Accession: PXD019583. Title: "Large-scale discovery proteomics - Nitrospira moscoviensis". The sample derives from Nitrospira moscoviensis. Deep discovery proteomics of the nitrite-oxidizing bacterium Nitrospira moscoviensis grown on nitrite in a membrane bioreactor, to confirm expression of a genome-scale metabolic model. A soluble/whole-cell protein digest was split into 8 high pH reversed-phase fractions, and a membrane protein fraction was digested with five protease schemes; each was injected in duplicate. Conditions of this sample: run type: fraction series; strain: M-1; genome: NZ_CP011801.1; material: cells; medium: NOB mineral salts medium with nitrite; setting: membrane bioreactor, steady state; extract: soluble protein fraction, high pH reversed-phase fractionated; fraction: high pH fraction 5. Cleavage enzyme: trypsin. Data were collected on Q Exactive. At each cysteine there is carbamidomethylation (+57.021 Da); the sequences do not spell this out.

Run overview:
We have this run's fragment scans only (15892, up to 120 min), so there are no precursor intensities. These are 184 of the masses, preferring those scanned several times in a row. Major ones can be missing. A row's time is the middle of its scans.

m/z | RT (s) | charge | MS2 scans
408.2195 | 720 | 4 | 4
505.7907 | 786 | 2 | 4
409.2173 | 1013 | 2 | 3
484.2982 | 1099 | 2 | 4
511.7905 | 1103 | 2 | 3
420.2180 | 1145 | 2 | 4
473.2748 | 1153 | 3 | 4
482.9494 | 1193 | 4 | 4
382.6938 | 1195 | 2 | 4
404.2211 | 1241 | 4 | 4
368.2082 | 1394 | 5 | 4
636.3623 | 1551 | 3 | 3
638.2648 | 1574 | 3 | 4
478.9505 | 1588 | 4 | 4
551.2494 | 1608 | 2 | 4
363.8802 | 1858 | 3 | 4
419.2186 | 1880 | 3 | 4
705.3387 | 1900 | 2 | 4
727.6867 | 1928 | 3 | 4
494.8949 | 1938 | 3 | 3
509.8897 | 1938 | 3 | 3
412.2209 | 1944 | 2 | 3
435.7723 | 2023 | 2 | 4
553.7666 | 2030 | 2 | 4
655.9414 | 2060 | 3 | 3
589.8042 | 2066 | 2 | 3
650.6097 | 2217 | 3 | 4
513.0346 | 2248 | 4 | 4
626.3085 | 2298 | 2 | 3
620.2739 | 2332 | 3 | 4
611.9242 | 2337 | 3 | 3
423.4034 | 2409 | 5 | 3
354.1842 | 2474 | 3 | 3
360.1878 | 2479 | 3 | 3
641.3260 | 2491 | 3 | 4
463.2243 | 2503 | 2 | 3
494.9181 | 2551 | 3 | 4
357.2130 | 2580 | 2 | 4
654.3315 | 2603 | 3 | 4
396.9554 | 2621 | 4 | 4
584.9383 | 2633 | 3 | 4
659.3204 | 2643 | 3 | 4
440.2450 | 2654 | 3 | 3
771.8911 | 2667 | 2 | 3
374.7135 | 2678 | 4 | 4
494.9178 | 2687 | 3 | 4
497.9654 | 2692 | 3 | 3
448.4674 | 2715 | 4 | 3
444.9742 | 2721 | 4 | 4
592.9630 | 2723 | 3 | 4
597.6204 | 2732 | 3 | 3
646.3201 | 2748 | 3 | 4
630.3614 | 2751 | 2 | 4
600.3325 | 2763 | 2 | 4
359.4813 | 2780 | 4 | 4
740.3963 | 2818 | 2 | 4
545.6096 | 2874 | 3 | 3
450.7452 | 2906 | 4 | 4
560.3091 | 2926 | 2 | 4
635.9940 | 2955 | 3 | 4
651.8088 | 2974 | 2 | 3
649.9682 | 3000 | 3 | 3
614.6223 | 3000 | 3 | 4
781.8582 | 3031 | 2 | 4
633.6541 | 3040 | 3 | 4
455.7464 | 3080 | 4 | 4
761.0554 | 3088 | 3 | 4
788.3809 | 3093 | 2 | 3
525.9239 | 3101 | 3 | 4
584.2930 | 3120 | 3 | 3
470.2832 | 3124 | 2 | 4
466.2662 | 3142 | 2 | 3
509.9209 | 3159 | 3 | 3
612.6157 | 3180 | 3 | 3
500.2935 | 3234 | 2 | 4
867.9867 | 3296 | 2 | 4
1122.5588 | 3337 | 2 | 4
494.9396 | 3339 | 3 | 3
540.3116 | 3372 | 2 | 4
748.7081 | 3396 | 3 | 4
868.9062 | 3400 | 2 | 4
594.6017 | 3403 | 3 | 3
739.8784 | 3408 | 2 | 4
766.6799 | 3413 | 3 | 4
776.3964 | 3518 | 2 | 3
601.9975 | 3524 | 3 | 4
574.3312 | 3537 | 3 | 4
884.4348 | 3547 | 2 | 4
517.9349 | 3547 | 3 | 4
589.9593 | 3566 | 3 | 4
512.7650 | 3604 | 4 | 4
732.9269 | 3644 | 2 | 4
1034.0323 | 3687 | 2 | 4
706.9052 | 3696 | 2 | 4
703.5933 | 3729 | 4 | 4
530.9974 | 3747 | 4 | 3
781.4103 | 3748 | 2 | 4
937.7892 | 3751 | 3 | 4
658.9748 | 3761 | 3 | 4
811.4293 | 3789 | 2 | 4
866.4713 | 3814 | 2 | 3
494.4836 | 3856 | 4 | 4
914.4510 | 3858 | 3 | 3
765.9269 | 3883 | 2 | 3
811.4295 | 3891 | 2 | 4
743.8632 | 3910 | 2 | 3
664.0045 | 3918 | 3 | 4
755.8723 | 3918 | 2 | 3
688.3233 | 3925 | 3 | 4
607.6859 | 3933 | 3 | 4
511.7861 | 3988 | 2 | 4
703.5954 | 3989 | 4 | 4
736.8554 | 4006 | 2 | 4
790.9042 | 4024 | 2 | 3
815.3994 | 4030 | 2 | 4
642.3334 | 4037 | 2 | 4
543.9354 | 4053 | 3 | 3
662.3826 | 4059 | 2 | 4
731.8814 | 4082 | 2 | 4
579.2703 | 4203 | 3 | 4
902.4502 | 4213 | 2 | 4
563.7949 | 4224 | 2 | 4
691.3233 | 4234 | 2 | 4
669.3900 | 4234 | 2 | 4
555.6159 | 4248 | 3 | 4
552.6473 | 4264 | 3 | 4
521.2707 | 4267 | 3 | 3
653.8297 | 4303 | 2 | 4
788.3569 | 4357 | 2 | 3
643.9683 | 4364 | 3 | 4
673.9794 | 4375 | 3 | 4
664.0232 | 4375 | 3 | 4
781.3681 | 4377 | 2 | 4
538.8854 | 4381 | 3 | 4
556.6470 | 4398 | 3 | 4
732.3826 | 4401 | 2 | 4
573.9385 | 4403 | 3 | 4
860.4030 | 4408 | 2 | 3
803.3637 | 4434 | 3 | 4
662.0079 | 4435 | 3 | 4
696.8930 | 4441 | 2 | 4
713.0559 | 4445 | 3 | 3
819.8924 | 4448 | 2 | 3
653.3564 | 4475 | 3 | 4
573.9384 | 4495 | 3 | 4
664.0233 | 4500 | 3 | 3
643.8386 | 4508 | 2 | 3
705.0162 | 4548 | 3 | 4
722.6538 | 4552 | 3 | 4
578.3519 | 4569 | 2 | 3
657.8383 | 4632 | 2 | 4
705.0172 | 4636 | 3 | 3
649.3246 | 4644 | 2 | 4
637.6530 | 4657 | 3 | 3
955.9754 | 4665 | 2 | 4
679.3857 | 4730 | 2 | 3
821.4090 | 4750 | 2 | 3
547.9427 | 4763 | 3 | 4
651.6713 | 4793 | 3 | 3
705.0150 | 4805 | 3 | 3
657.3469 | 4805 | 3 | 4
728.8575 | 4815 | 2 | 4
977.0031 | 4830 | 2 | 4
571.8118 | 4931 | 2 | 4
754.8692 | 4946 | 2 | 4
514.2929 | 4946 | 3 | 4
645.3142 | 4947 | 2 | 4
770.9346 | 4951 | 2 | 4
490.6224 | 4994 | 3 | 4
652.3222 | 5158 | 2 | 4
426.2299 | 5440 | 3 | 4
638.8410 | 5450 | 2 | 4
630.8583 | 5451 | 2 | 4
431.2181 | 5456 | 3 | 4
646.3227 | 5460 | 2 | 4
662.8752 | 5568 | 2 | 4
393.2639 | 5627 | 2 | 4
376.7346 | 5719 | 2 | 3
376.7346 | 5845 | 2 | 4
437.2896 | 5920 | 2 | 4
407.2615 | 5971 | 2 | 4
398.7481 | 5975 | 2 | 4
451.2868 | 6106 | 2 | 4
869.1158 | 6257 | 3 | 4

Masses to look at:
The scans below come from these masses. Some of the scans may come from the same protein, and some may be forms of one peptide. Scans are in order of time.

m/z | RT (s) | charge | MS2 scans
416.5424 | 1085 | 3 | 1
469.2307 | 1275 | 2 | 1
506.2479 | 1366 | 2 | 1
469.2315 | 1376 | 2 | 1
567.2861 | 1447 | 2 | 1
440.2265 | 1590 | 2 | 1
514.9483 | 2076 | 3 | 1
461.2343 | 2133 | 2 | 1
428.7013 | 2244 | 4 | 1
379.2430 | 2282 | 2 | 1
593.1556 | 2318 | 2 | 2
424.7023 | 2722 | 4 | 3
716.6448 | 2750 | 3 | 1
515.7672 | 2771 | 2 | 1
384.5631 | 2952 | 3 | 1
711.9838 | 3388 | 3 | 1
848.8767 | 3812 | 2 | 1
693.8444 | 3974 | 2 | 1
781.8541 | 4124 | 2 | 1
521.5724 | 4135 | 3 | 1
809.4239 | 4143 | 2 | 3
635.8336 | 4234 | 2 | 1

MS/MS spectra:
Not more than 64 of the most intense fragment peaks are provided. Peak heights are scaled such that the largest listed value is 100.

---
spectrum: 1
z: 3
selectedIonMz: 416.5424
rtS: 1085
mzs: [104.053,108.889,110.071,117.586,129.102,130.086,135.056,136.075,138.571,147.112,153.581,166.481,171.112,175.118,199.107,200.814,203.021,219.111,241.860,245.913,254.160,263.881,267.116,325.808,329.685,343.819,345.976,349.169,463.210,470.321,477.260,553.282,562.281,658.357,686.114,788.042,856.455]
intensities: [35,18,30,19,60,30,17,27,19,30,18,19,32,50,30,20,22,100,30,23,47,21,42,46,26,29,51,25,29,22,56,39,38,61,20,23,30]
Peak annotations: [(175.12, "y1 +R"), (658.36, "y6"), (329.69, "y6++"), (856.46, "y8 +PT"), (477.26, "y9++ +P"), (267.12, "a2"), (104.05, "Imm-M"), (136.08, "Imm-Y")]
Rank 1: YMPPTPNSGKR (good, 90%)
Source protein: Lipoprotein (NITMOv2_2289, A0A0K2GCM1)

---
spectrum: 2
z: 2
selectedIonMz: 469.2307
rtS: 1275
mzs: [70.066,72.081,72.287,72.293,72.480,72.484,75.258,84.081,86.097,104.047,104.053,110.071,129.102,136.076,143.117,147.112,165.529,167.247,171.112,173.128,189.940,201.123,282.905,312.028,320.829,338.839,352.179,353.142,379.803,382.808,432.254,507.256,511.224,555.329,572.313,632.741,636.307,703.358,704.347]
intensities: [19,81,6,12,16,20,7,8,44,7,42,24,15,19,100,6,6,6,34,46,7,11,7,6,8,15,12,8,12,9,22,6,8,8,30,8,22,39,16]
Peak annotations: [(432.25, "y4"), (636.31, "y6 +GM[Oxidation]"), (171.11, "b2 +AV"), (572.31, "y6-CH4SO"), (703.36, "y7-CH4SO"), (143.12, "a2"), (173.13, "internal IS-CO"), (201.12, "internal IS"), (72.08, "Imm-V"), (86.10, "Imm-L/I"), (104.05, "Imm-M")]
Rank 1: AVMGM[Oxidation]GISR (good, 85%)
Source protein: Cell division protein FtsZ (ftsZ, A0A0K2G883)

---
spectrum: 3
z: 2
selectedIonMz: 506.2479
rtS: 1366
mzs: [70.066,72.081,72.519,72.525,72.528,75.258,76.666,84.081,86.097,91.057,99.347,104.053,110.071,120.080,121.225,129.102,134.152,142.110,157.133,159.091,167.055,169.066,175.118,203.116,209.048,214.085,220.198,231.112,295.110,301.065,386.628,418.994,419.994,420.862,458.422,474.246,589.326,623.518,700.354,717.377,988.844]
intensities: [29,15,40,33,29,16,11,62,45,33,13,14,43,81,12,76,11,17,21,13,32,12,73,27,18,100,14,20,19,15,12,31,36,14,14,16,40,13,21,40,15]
Peak annotations: [(175.12, "y1 +R"), (589.33, "y5"), (717.38, "y6 +Q"), (295.11, "b2 +FM[Oxidation]"), (700.35, "y6-NH3"), (231.11, "b2-CH4SO"), (72.08, "Imm-V"), (104.05, "Imm-M"), (120.08, "Imm-F")]
Rank 1: FM[Oxidation]QTVVDR (good, 90%)
Source protein: histidine kinase (NITMOv2_0513, A0A0K2G7X2)

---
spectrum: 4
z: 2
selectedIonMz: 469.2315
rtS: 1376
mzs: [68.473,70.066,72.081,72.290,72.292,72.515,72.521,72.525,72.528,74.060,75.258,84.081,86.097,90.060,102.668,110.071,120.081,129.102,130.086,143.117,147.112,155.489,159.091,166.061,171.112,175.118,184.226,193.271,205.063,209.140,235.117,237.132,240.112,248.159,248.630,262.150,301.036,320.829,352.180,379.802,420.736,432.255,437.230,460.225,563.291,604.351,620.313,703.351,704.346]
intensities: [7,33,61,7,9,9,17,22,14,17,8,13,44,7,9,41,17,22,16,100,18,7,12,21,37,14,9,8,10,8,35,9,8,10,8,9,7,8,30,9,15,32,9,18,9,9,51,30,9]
Peak annotations: [(175.12, "y1 +R"), (262.15, "y2 +S"), (432.26, "y4 +GI"), (563.29, "y5 +M"), (620.31, "y6 +G"), (171.11, "b2 +AV"), (703.35, "y7-CH4SO"), (143.12, "a2"), (437.23, "precursor-CH4SO++"), (460.23, "precursor-H2O++"), (205.06, "internal M[Oxidation]G"), (72.08, "Imm-V"), (86.10, "Imm-L/I")]
Rank 1: AVM[Oxidation]GMGISR (firm, 99%)
Source protein: Cell division protein FtsZ (ftsZ, A0A0K2G883)

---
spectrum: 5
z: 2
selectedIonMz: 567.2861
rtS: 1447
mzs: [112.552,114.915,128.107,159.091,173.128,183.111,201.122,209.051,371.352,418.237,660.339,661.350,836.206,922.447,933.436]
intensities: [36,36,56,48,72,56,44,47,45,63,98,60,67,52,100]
Peak annotations: [(418.24, "y4"), (660.34, "y6 +NQ"), (933.44, "y8 +SW"), (201.12, "b2 +VT"), (183.11, "b2-H2O"), (173.13, "a2"), (159.09, "Imm-W")]
Rank 1: VTSWNQAATR (good, 90%)
Source protein: histidine kinase (NITMOv2_0513, A0A0K2G7X2)

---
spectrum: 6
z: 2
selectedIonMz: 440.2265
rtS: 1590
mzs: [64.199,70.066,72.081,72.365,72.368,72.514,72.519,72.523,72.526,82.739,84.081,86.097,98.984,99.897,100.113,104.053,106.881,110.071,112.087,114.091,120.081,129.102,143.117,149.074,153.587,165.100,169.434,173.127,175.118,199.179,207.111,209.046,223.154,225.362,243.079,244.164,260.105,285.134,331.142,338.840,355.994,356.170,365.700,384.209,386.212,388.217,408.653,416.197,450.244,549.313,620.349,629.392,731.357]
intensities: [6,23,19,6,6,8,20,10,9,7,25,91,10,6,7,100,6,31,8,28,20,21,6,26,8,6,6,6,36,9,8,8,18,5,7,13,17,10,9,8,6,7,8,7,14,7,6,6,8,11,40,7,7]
Peak annotations: [(175.12, "y1 +R"), (450.24, "y3 +FQ"), (549.31, "y4 +V"), (620.35, "y5 +A"), (260.11, "b2 +MQ"), (331.14, "b3 +A"), (243.08, "b2-NH3"), (72.08, "Imm-V"), (104.05, "Imm-M"), (112.09, "Imm-R-NH3"), (120.08, "Imm-F")]
Rank 1: MQAVFQR (good, 95%)
Source protein: Vitamin B12-dependent ribonucleotide reductase (nrdZ, A0A0K2GB93)

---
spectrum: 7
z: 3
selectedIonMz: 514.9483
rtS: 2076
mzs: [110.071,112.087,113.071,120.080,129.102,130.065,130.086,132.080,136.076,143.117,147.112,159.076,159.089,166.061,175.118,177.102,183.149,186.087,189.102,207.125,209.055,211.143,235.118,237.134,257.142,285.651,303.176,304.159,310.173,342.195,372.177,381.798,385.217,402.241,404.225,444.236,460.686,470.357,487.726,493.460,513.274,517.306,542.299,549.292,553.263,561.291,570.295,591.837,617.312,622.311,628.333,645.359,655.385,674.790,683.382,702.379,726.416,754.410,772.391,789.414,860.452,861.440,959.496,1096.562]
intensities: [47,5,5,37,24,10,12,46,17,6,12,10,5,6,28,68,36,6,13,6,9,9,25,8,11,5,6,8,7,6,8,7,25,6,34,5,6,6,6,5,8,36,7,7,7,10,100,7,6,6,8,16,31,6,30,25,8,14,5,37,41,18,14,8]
Peak annotations: [(175.12, "y1 +R"), (303.18, "y2 +Q"), (404.23, "y3 +T"), (517.31, "y4 +L"), (645.36, "y5 +Q"), (702.38, "y6 +G"), (789.41, "y7 +S"), (860.45, "y8 +A"), (385.22, "b3 +RID"), (513.27, "b4 +Q"), (257.14, "b4++"), (570.30, "b5 +G"), (285.65, "b5++"), (683.38, "b6 +I"), (342.20, "b6++"), (754.41, "b7 +A"), (628.33, "y5-NH3"), (772.39, "y7-NH3"), (553.26, "b5-NH3"), (542.30, "a5"), (655.39, "a6"), (726.42, "a7"), (159.08, "internal AS"), (186.09, "internal QG"), (112.09, "Imm-R-NH3")]
Rank 1: RIDQGIASGQLTQR (firm, 99%)
Source protein: Uncharacterized protein (NITMOv2_1027, A0A0K2G931)

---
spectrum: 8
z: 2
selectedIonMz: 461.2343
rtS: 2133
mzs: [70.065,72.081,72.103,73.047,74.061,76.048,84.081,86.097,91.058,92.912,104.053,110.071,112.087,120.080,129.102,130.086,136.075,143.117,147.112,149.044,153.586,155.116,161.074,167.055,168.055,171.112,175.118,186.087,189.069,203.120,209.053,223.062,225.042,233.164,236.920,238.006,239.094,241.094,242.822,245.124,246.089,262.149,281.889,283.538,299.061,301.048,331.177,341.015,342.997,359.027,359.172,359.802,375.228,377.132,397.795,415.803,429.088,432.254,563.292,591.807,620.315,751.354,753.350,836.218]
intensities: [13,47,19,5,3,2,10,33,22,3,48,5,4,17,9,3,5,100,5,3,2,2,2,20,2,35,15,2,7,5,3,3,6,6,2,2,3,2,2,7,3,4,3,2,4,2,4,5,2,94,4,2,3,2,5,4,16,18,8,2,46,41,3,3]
Relative to scan 2, the neutral mass is about 15.99 Da lighter. Recurring here: that scan's b2 and y4. Shifted by that mass: that scan's y6 to 620.32.
Peak annotations: [(175.12, "y1 +R"), (262.15, "y2 +S"), (375.23, "y3 +I"), (432.25, "y4 +G"), (563.29, "y5 +M"), (620.32, "y6 +G"), (751.35, "y7 +M"), (171.11, "b2 +AV"), (359.17, "b4 +MG"), (245.12, "y2-NH3"), (143.12, "a2"), (331.18, "a4"), (161.07, "internal MG-CO"), (189.07, "internal MG"), (246.09, "internal GMG"), (377.13, "internal MGMG"), (72.08, "Imm-V"), (86.10, "Imm-L/I"), (104.05, "Imm-M"), (112.09, "Imm-R-NH3")]
Rank 1: AVMGMGISR (firm, 99%)
Source protein: Cell division protein FtsZ (ftsZ, A0A0K2G883)

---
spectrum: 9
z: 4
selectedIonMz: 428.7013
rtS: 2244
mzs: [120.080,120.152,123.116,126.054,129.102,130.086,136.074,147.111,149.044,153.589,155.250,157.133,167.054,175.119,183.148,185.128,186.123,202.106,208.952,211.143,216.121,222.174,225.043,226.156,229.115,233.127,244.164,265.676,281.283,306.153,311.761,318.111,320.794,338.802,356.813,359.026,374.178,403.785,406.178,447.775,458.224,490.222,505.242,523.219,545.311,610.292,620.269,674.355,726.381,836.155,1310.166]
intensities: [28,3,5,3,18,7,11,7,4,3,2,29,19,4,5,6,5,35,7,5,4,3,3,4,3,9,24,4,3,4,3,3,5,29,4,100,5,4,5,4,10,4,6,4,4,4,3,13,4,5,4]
Peak annotations: [(147.11, "y1 +K"), (406.18, "y7++"), (490.22, "y9++ +PA"), (211.14, "b2 +LP"), (129.10, "y1-H2O"), (130.09, "y1-NH3"), (186.12, "y2-H2O"), (610.29, "y6-CH4SO"), (374.18, "y7-CH4SO++"), (458.22, "y9-CH4SO++"), (183.15, "a2"), (120.08, "Imm-F"), (136.07, "Imm-Y")]
Rank 1: LPPYFDPAHHDAM[Oxidation]GK (good, 90%)
Source protein: Dihydroorotate dehydrogenase (pyrD, A0A0K2G972)

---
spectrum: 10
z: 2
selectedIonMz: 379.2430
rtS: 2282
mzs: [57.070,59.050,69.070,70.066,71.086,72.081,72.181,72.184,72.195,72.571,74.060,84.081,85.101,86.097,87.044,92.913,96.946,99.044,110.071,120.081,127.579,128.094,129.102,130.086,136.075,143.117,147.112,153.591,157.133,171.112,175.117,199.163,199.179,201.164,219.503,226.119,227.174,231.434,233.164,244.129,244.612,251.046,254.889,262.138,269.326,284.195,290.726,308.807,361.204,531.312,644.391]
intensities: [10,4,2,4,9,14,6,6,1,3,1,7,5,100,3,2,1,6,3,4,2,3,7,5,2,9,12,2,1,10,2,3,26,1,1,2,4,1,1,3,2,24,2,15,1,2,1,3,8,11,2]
Peak annotations: [(147.11, "y1 +K"), (262.14, "y2 +D"), (361.20, "y3 +V"), (531.31, "y5 +GI"), (644.39, "y6 +L"), (227.17, "b2 +LL"), (284.20, "b3 +G"), (129.10, "y1-H2O"), (130.09, "y1-NH3"), (244.13, "y2-H2O"), (199.18, "a2"), (143.12, "internal LG-CO"), (171.11, "internal LG"), (72.08, "Imm-V"), (84.08, "Imm-K-NH3"), (86.10, "Imm-L/I")]
Rank 1: LLGIVDK (firm, 99%)
Source protein: Cell division protein FtsZ (ftsZ, A0A0K2G883)

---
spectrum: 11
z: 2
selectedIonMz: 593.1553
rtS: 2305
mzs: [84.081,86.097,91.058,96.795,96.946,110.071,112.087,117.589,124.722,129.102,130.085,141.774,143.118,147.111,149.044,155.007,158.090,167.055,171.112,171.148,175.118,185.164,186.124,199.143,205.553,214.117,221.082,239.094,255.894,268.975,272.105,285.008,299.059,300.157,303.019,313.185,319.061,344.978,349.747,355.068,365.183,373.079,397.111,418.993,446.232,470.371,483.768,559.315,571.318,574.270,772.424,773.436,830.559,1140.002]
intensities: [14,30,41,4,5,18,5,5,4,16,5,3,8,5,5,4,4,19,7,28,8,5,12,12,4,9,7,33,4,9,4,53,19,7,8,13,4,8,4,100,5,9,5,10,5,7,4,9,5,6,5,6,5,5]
Peak annotations: -
Rank 1: unidentified

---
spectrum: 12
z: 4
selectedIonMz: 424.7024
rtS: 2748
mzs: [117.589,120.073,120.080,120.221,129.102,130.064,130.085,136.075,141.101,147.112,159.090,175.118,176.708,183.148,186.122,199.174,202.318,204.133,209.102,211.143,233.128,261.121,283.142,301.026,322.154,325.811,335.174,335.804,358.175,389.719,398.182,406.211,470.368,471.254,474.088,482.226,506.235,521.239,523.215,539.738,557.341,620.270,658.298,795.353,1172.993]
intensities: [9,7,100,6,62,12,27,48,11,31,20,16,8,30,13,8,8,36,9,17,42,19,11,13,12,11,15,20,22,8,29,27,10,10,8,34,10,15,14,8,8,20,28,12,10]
Relative to scan 9, the neutral mass is about 16.00 Da lighter. Shared peaks include that scan's b2 and y1. Shifted by that mass, divided by the ion's charge: scan 9's y7++ to 398.18, y9++ to 482.23.
Peak annotations: [(147.11, "y1 +K"), (204.13, "y2 +G"), (335.17, "y3 +M"), (406.21, "y4 +A"), (521.24, "y5 +D"), (261.12, "y5++"), (658.30, "y6 +H"), (795.35, "y7 +H"), (398.18, "y7++"), (482.23, "y9++ +PA"), (539.74, "y10++ +D"), (211.14, "b2 +LP"), (471.25, "b4 +PY"), (129.10, "y1-H2O"), (130.09, "y1-NH3"), (186.12, "y2-H2O"), (183.15, "a2"), (209.10, "internal AH"), (358.18, "internal PPY"), (523.22, "internal PYFD"), (620.27, "internal PPYFD"), (120.08, "Imm-F"), (136.08, "Imm-Y")]
Rank 1: LPPYFDPAHHDAMGK (firm, 99%)
Source protein: Dihydroorotate dehydrogenase (pyrD, A0A0K2G972)

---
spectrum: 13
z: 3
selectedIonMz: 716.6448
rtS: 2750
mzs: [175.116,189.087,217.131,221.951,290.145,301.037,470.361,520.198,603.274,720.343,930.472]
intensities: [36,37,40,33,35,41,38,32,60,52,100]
Peak annotations: [(175.12, "y1 +R"), (720.34, "y7"), (930.47, "y9 +PI"), (189.09, "a2")]
Rank 1: SEPFTM[Oxidation]PDHCPICGSAVAR (tentative, 60%)
Source protein: DNA ligase (ligA, A0A0K2GCN1), if the peptide is right

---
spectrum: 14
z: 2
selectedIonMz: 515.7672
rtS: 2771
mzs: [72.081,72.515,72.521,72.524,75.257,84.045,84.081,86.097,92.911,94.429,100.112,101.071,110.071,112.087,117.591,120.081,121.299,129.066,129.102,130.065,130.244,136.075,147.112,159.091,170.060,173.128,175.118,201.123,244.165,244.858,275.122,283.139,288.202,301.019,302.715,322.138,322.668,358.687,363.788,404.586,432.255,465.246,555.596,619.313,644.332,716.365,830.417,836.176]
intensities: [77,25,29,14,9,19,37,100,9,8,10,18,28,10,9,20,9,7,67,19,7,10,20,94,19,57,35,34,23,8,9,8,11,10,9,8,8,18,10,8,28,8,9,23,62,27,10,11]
Peak annotations: [(175.12, "y1 +R"), (288.20, "y2 +I"), (432.26, "y4 +GS"), (644.33, "y6 +PD"), (322.67, "y6++"), (830.42, "y7 +W"), (201.12, "b2 +VT"), (173.13, "a2"), (72.08, "Imm-V"), (86.10, "Imm-L/I"), (112.09, "Imm-R-NH3"), (159.09, "Imm-W")]
Rank 1: VTWPDGSIR (firm, 98%)
Source protein: histidine kinase (NITMOv2_0513, A0A0K2G7X2)

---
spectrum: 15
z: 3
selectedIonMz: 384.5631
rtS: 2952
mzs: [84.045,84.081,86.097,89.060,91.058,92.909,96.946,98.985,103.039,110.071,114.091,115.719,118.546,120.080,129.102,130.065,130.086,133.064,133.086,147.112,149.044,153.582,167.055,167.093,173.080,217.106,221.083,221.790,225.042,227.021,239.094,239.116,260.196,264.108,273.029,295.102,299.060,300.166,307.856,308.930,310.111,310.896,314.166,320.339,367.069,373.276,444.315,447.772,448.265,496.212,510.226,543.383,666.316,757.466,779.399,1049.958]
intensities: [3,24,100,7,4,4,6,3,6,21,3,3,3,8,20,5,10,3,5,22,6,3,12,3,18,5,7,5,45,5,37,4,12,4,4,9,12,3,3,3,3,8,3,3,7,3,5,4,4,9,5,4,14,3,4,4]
Peak annotations: [(147.11, "y1 +K"), (260.20, "y2 +L"), (373.28, "y3 +I"), (444.32, "y4 +A"), (543.38, "y5 +V"), (447.77, "y8++ +HDV"), (510.23, "b5"), (779.40, "b8 +VVA"), (129.10, "y1-H2O"), (130.09, "y1-NH3"), (310.11, "internal GHD"), (84.08, "Imm-K-NH3"), (86.10, "Imm-L/I"), (110.07, "Imm-H")]
Rank 1: LSGHDVVAILK (firm, 99%)
Source protein: YcfA family protein (NITMOv2_4788, A0A0K2GJP0)

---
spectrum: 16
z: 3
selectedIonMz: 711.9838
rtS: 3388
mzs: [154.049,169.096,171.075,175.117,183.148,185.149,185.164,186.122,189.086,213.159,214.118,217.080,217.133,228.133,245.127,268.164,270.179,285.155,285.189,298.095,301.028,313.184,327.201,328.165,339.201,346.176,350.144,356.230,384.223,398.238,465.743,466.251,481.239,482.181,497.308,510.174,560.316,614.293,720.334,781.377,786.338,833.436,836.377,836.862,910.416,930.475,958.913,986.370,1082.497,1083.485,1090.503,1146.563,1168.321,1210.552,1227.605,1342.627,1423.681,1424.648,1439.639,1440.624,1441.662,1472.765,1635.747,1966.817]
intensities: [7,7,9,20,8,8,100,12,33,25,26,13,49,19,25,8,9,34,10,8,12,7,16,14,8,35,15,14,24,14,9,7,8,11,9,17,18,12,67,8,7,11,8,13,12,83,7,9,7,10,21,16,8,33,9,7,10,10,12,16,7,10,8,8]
Peak annotations: [(175.12, "y1 +R"), (560.32, "y6"), (720.33, "y7 +C"), (833.44, "y8 +I"), (930.48, "y9 +P"), (465.74, "y9++"), (1090.50, "y10 +C"), (614.29, "y11++ +H"), (1439.64, "y13 +PD"), (836.38, "y15++ +TM"), (217.08, "b2 +SE"), (1210.55, "y11-NH3"), (189.09, "a2"), (328.17, "internal PFT-H2O"), (346.18, "internal PFT"), (350.14, "internal PDH"), (510.17, "internal PDHC")]
Rank 1: SEPFTMPDHCPICGSAVAR selected as M+2 (firm, 99%)
Source protein: DNA ligase (ligA, A0A0K2GCN1)

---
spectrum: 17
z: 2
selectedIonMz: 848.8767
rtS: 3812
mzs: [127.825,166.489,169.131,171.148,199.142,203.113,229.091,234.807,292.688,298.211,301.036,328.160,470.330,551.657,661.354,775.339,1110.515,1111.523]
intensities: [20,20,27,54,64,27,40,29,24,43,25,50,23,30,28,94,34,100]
Peak annotations: -
Rank 1: unidentified

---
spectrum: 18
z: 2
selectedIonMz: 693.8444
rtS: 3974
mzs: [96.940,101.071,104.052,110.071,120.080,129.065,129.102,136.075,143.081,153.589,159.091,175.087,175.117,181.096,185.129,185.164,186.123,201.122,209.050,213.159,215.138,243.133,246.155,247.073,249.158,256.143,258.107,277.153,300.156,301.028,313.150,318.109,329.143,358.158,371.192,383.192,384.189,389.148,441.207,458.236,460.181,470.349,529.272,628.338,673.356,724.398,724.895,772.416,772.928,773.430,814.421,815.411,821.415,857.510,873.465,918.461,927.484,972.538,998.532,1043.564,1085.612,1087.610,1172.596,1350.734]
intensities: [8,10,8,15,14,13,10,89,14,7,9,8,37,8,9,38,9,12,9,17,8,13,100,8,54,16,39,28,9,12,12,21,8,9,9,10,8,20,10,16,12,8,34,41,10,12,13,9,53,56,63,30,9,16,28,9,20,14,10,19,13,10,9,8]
Peak annotations: [(175.12, "y1 +R"), (246.16, "y2 +A"), (458.24, "y4 +PD"), (529.27, "y5 +A"), (628.34, "y6 +V"), (814.42, "y7 +W"), (927.48, "y8 +L"), (998.53, "y9 +A"), (143.08, "b2 +AA"), (258.11, "b3 +D"), (389.15, "b4 +M"), (460.18, "b5 +A"), (441.21, "y4-NH3"), (318.11, "internal ADM"), (383.19, "internal VAPD"), (104.05, "Imm-M"), (159.09, "Imm-W")]
Rank 1: AADMALWVAPDAR (firm, 99%)
Source protein: histidine kinase (NITMOv2_0513, A0A0K2G7X2)

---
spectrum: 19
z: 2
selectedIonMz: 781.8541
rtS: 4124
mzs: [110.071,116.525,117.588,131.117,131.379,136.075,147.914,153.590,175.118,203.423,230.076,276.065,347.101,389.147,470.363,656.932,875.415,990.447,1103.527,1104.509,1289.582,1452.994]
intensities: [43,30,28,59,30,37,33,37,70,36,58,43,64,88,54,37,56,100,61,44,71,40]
Peak annotations: [(175.12, "y1 +R"), (875.42, "y7"), (990.45, "y8 +D"), (1103.53, "y9 +I"), (1289.58, "y11 +DA"), (389.15, "b3 +LCD"), (276.07, "internal CD"), (347.10, "internal CDA"), (110.07, "Imm-H")]
Rank 1: LCDAIDDVMAFHR (firm, 99%)
Source protein: DNA ligase (ligA, A0A0K2GCN1)

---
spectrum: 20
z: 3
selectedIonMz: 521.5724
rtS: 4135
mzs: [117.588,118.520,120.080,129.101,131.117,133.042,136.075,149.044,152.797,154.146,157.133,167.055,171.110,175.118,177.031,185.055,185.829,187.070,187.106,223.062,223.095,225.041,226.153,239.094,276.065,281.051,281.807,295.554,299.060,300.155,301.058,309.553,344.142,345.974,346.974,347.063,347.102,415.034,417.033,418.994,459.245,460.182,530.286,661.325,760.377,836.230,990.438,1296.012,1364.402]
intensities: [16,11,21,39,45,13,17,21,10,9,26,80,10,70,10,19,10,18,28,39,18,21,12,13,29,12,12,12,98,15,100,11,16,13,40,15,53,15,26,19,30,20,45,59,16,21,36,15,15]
Peak annotations: [(175.12, "y1 +R"), (459.25, "y3 +FH"), (530.29, "y4 +A"), (661.33, "y5 +M"), (990.44, "y8 +DDV"), (460.18, "b4"), (300.16, "internal DAI"), (344.14, "internal IDD"), (347.10, "internal CDA"), (120.08, "Imm-F"), (133.04, "Imm-C(cam)")]
Rank 1: LCDAIDDVMAFHR (firm, 99%)
Source protein: DNA ligase (ligA, A0A0K2GCN1)

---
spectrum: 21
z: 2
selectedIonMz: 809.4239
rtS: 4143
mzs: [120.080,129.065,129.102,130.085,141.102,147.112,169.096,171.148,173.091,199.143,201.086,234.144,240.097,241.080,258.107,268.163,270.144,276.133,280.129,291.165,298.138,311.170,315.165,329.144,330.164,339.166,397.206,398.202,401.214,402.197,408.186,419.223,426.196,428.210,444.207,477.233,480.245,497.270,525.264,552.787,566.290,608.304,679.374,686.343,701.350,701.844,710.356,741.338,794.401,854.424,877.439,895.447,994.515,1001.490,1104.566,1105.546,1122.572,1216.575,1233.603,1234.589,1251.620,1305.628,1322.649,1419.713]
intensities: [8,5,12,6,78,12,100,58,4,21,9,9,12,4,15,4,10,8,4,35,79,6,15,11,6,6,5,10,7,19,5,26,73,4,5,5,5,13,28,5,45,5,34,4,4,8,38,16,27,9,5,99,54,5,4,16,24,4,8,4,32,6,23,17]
Peak annotations: [(147.11, "y1 +K"), (234.14, "y2 +S"), (291.17, "y3 +G"), (419.22, "y4 +Q"), (566.29, "y5 +F"), (679.37, "y6 +I"), (794.40, "y7 +D"), (895.45, "y8 +T"), (994.52, "y9 +V"), (1122.57, "y10 +Q"), (1251.62, "y11 +E"), (1322.65, "y12 +A"), (1419.71, "y13 +P"), (710.36, "y13++"), (199.14, "b2 +VV"), (129.10, "y1-H2O"), (130.09, "y1-NH3"), (401.21, "y4-H2O"), (402.20, "y4-NH3"), (877.44, "y8-H2O"), (1104.57, "y10-H2O"), (1105.55, "y10-NH3"), (552.79, "y10-H2O++"), (1233.60, "y11-H2O"), (1234.59, "y11-NH3"), (1305.63, "y12-NH3"), (701.35, "y13-H2O++"), (701.84, "y13-NH3++"), (171.15, "a2"), (141.10, "internal PA-CO"), (169.10, "internal PA"), (173.09, "internal AE-CO"), (201.09, "internal AE"), (240.10, "internal EQ-H2O"), (258.11, "internal EQ"), (268.16, "internal VPA"), (276.13, "internal FQ"), (280.13, "internal PAE-H2O"), (298.14, "internal PAE"), (329.14, "internal AEQ"), (330.16, "internal TDI"), (397.21, "internal VPAE"), (426.20, "internal PAEQ"), (428.21, "internal AEQV"), (444.21, "internal QVTD"), (477.23, "internal TDIF"), (525.26, "internal PAEQV"), (120.08, "Imm-F")]
Rank 1: VVPAEQVTDIFQGSK (firm, 99%)
Source protein: Lipoprotein (NITMOv2_2289, A0A0K2GCM1)

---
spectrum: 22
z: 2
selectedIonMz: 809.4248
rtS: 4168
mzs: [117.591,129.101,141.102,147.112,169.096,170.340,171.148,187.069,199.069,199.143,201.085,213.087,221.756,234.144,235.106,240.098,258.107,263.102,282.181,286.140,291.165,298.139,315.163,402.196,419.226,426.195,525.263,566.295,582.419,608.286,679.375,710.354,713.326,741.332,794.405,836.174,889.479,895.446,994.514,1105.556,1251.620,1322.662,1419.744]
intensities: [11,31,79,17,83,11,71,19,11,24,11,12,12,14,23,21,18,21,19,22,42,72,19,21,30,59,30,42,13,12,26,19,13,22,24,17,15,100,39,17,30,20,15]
Same precursor as scan 21 and at about the same time. The peaks in common include scan 21's y5, y6, y7, y8, y9, y11, y12 and y13++.
Peak annotations: [(147.11, "y1 +K"), (234.14, "y2 +S"), (291.17, "y3 +G"), (419.23, "y4 +Q"), (566.30, "y5 +F"), (679.38, "y6 +I"), (794.41, "y7 +D"), (895.45, "y8 +T"), (994.51, "y9 +V"), (1251.62, "y11 +EQ"), (1322.66, "y12 +A"), (710.35, "y13++ +P"), (199.14, "b2 +VV"), (129.10, "y1-H2O"), (402.20, "y4-NH3"), (1105.56, "y10-NH3"), (171.15, "a2"), (141.10, "internal PA-CO"), (169.10, "internal PA"), (201.09, "internal AE"), (240.10, "internal EQ-H2O"), (258.11, "internal EQ"), (298.14, "internal PAE"), (426.20, "internal PAEQ"), (525.26, "internal PAEQV")]
Rank 1: VVPAEQVTDIFQGSK (firm, 99%)
Source protein: Lipoprotein (NITMOv2_2289, A0A0K2GCM1)

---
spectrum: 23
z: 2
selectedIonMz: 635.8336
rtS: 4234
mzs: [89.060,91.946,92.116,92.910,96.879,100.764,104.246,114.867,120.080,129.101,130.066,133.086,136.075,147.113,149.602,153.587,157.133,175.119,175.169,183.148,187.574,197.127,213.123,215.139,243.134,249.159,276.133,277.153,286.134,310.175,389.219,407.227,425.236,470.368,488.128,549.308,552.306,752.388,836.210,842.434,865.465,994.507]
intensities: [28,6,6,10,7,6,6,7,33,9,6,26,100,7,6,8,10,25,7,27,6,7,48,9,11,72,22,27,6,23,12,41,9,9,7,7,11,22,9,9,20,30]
Peak annotations: [(175.12, "y1 +R"), (552.31, "y4 +TLY"), (752.39, "y6 +AE"), (865.47, "y7 +L"), (994.51, "y8 +E"), (277.15, "b2 +YL"), (249.16, "a2"), (197.13, "internal TL-H2O"), (215.14, "internal TL"), (136.08, "Imm-Y")]
Rank 1: YLELAETLYR (firm, 99%)
Source protein: HTH HARE-type domain-containing protein (NITMOv2_0042, A0A0K2G697)

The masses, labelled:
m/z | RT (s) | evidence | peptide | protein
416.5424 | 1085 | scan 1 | YMPPTPNSGKR | Lipoprotein (A0A0K2GCM1)
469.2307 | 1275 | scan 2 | AVMGM[Oxidation]GISR | ftsZ
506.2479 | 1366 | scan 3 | FM[Oxidation]QTVVDR | histidine kinase (A0A0K2G7X2)
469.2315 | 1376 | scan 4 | AVM[Oxidation]GMGISR | ftsZ
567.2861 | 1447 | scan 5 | VTSWNQAATR | histidine kinase (A0A0K2G7X2)
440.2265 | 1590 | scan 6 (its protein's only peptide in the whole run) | MQAVFQR | nrdZ (rests on one peptide)
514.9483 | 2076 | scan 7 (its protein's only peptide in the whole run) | RIDQGIASGQLTQR | Uncharacterized protein (A0A0K2G931) (rests on one peptide)
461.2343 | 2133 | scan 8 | AVMGMGISR | ftsZ
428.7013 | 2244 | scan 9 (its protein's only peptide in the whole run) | LPPYFDPAHHDAM[Oxidation]GK | pyrD (rests on one peptide)
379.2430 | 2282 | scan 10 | LLGIVDK | ftsZ
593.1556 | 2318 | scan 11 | no label | -
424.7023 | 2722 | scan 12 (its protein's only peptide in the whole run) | LPPYFDPAHHDAMGK | pyrD (rests on one peptide)
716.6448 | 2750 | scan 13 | SEPFTM[Oxidation]PDHCPICGSAVAR (uncertain) | ligA, if the peptide is right
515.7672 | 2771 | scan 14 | VTWPDGSIR | histidine kinase (A0A0K2G7X2)
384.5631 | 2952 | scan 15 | LSGHDVVAILK | YcfA family protein (A0A0K2GJP0)
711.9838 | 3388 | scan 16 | SEPFTMPDHCPICGSAVAR selected as M+2 | ligA
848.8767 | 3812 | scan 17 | no label | -
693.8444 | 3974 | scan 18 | AADMALWVAPDAR | histidine kinase (A0A0K2G7X2)
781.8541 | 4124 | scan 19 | LCDAIDDVMAFHR | ligA
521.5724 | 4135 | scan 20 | LCDAIDDVMAFHR | ligA
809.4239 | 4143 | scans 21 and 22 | VVPAEQVTDIFQGSK | Lipoprotein (A0A0K2GCM1)
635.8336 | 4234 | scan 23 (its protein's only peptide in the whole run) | YLELAETLYR | HTH HARE-type domain-containing protein (A0A0K2G697) (rests on one peptide)

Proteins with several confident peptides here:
- Scans 1, 21 and 22: 2 peptides of Lipoprotein (NITMOv2_2289, A0A0K2GCM1). These scans cover residues 77-91 and 195-205 of its 205 residues.
- Scans 2, 4, 8 and 10: 2 peptides of Cell division protein FtsZ (ftsZ, A0A0K2G883). These scans cover residues 169-175 and 224-232 of its 399 residues.
- Scans 3, 5, 14 and 18: 4 peptides of histidine kinase (NITMOv2_0513, A0A0K2G7X2). These scans cover residues 118-126, 346-355 and 446-466 of its 889 residues.
- Scans 16, 19 and 20: 2 peptides of DNA ligase (ligA, A0A0K2GCN1). These scans cover residues 293-305 and 433-451 of its 707 residues. Scan 13 may belong here too.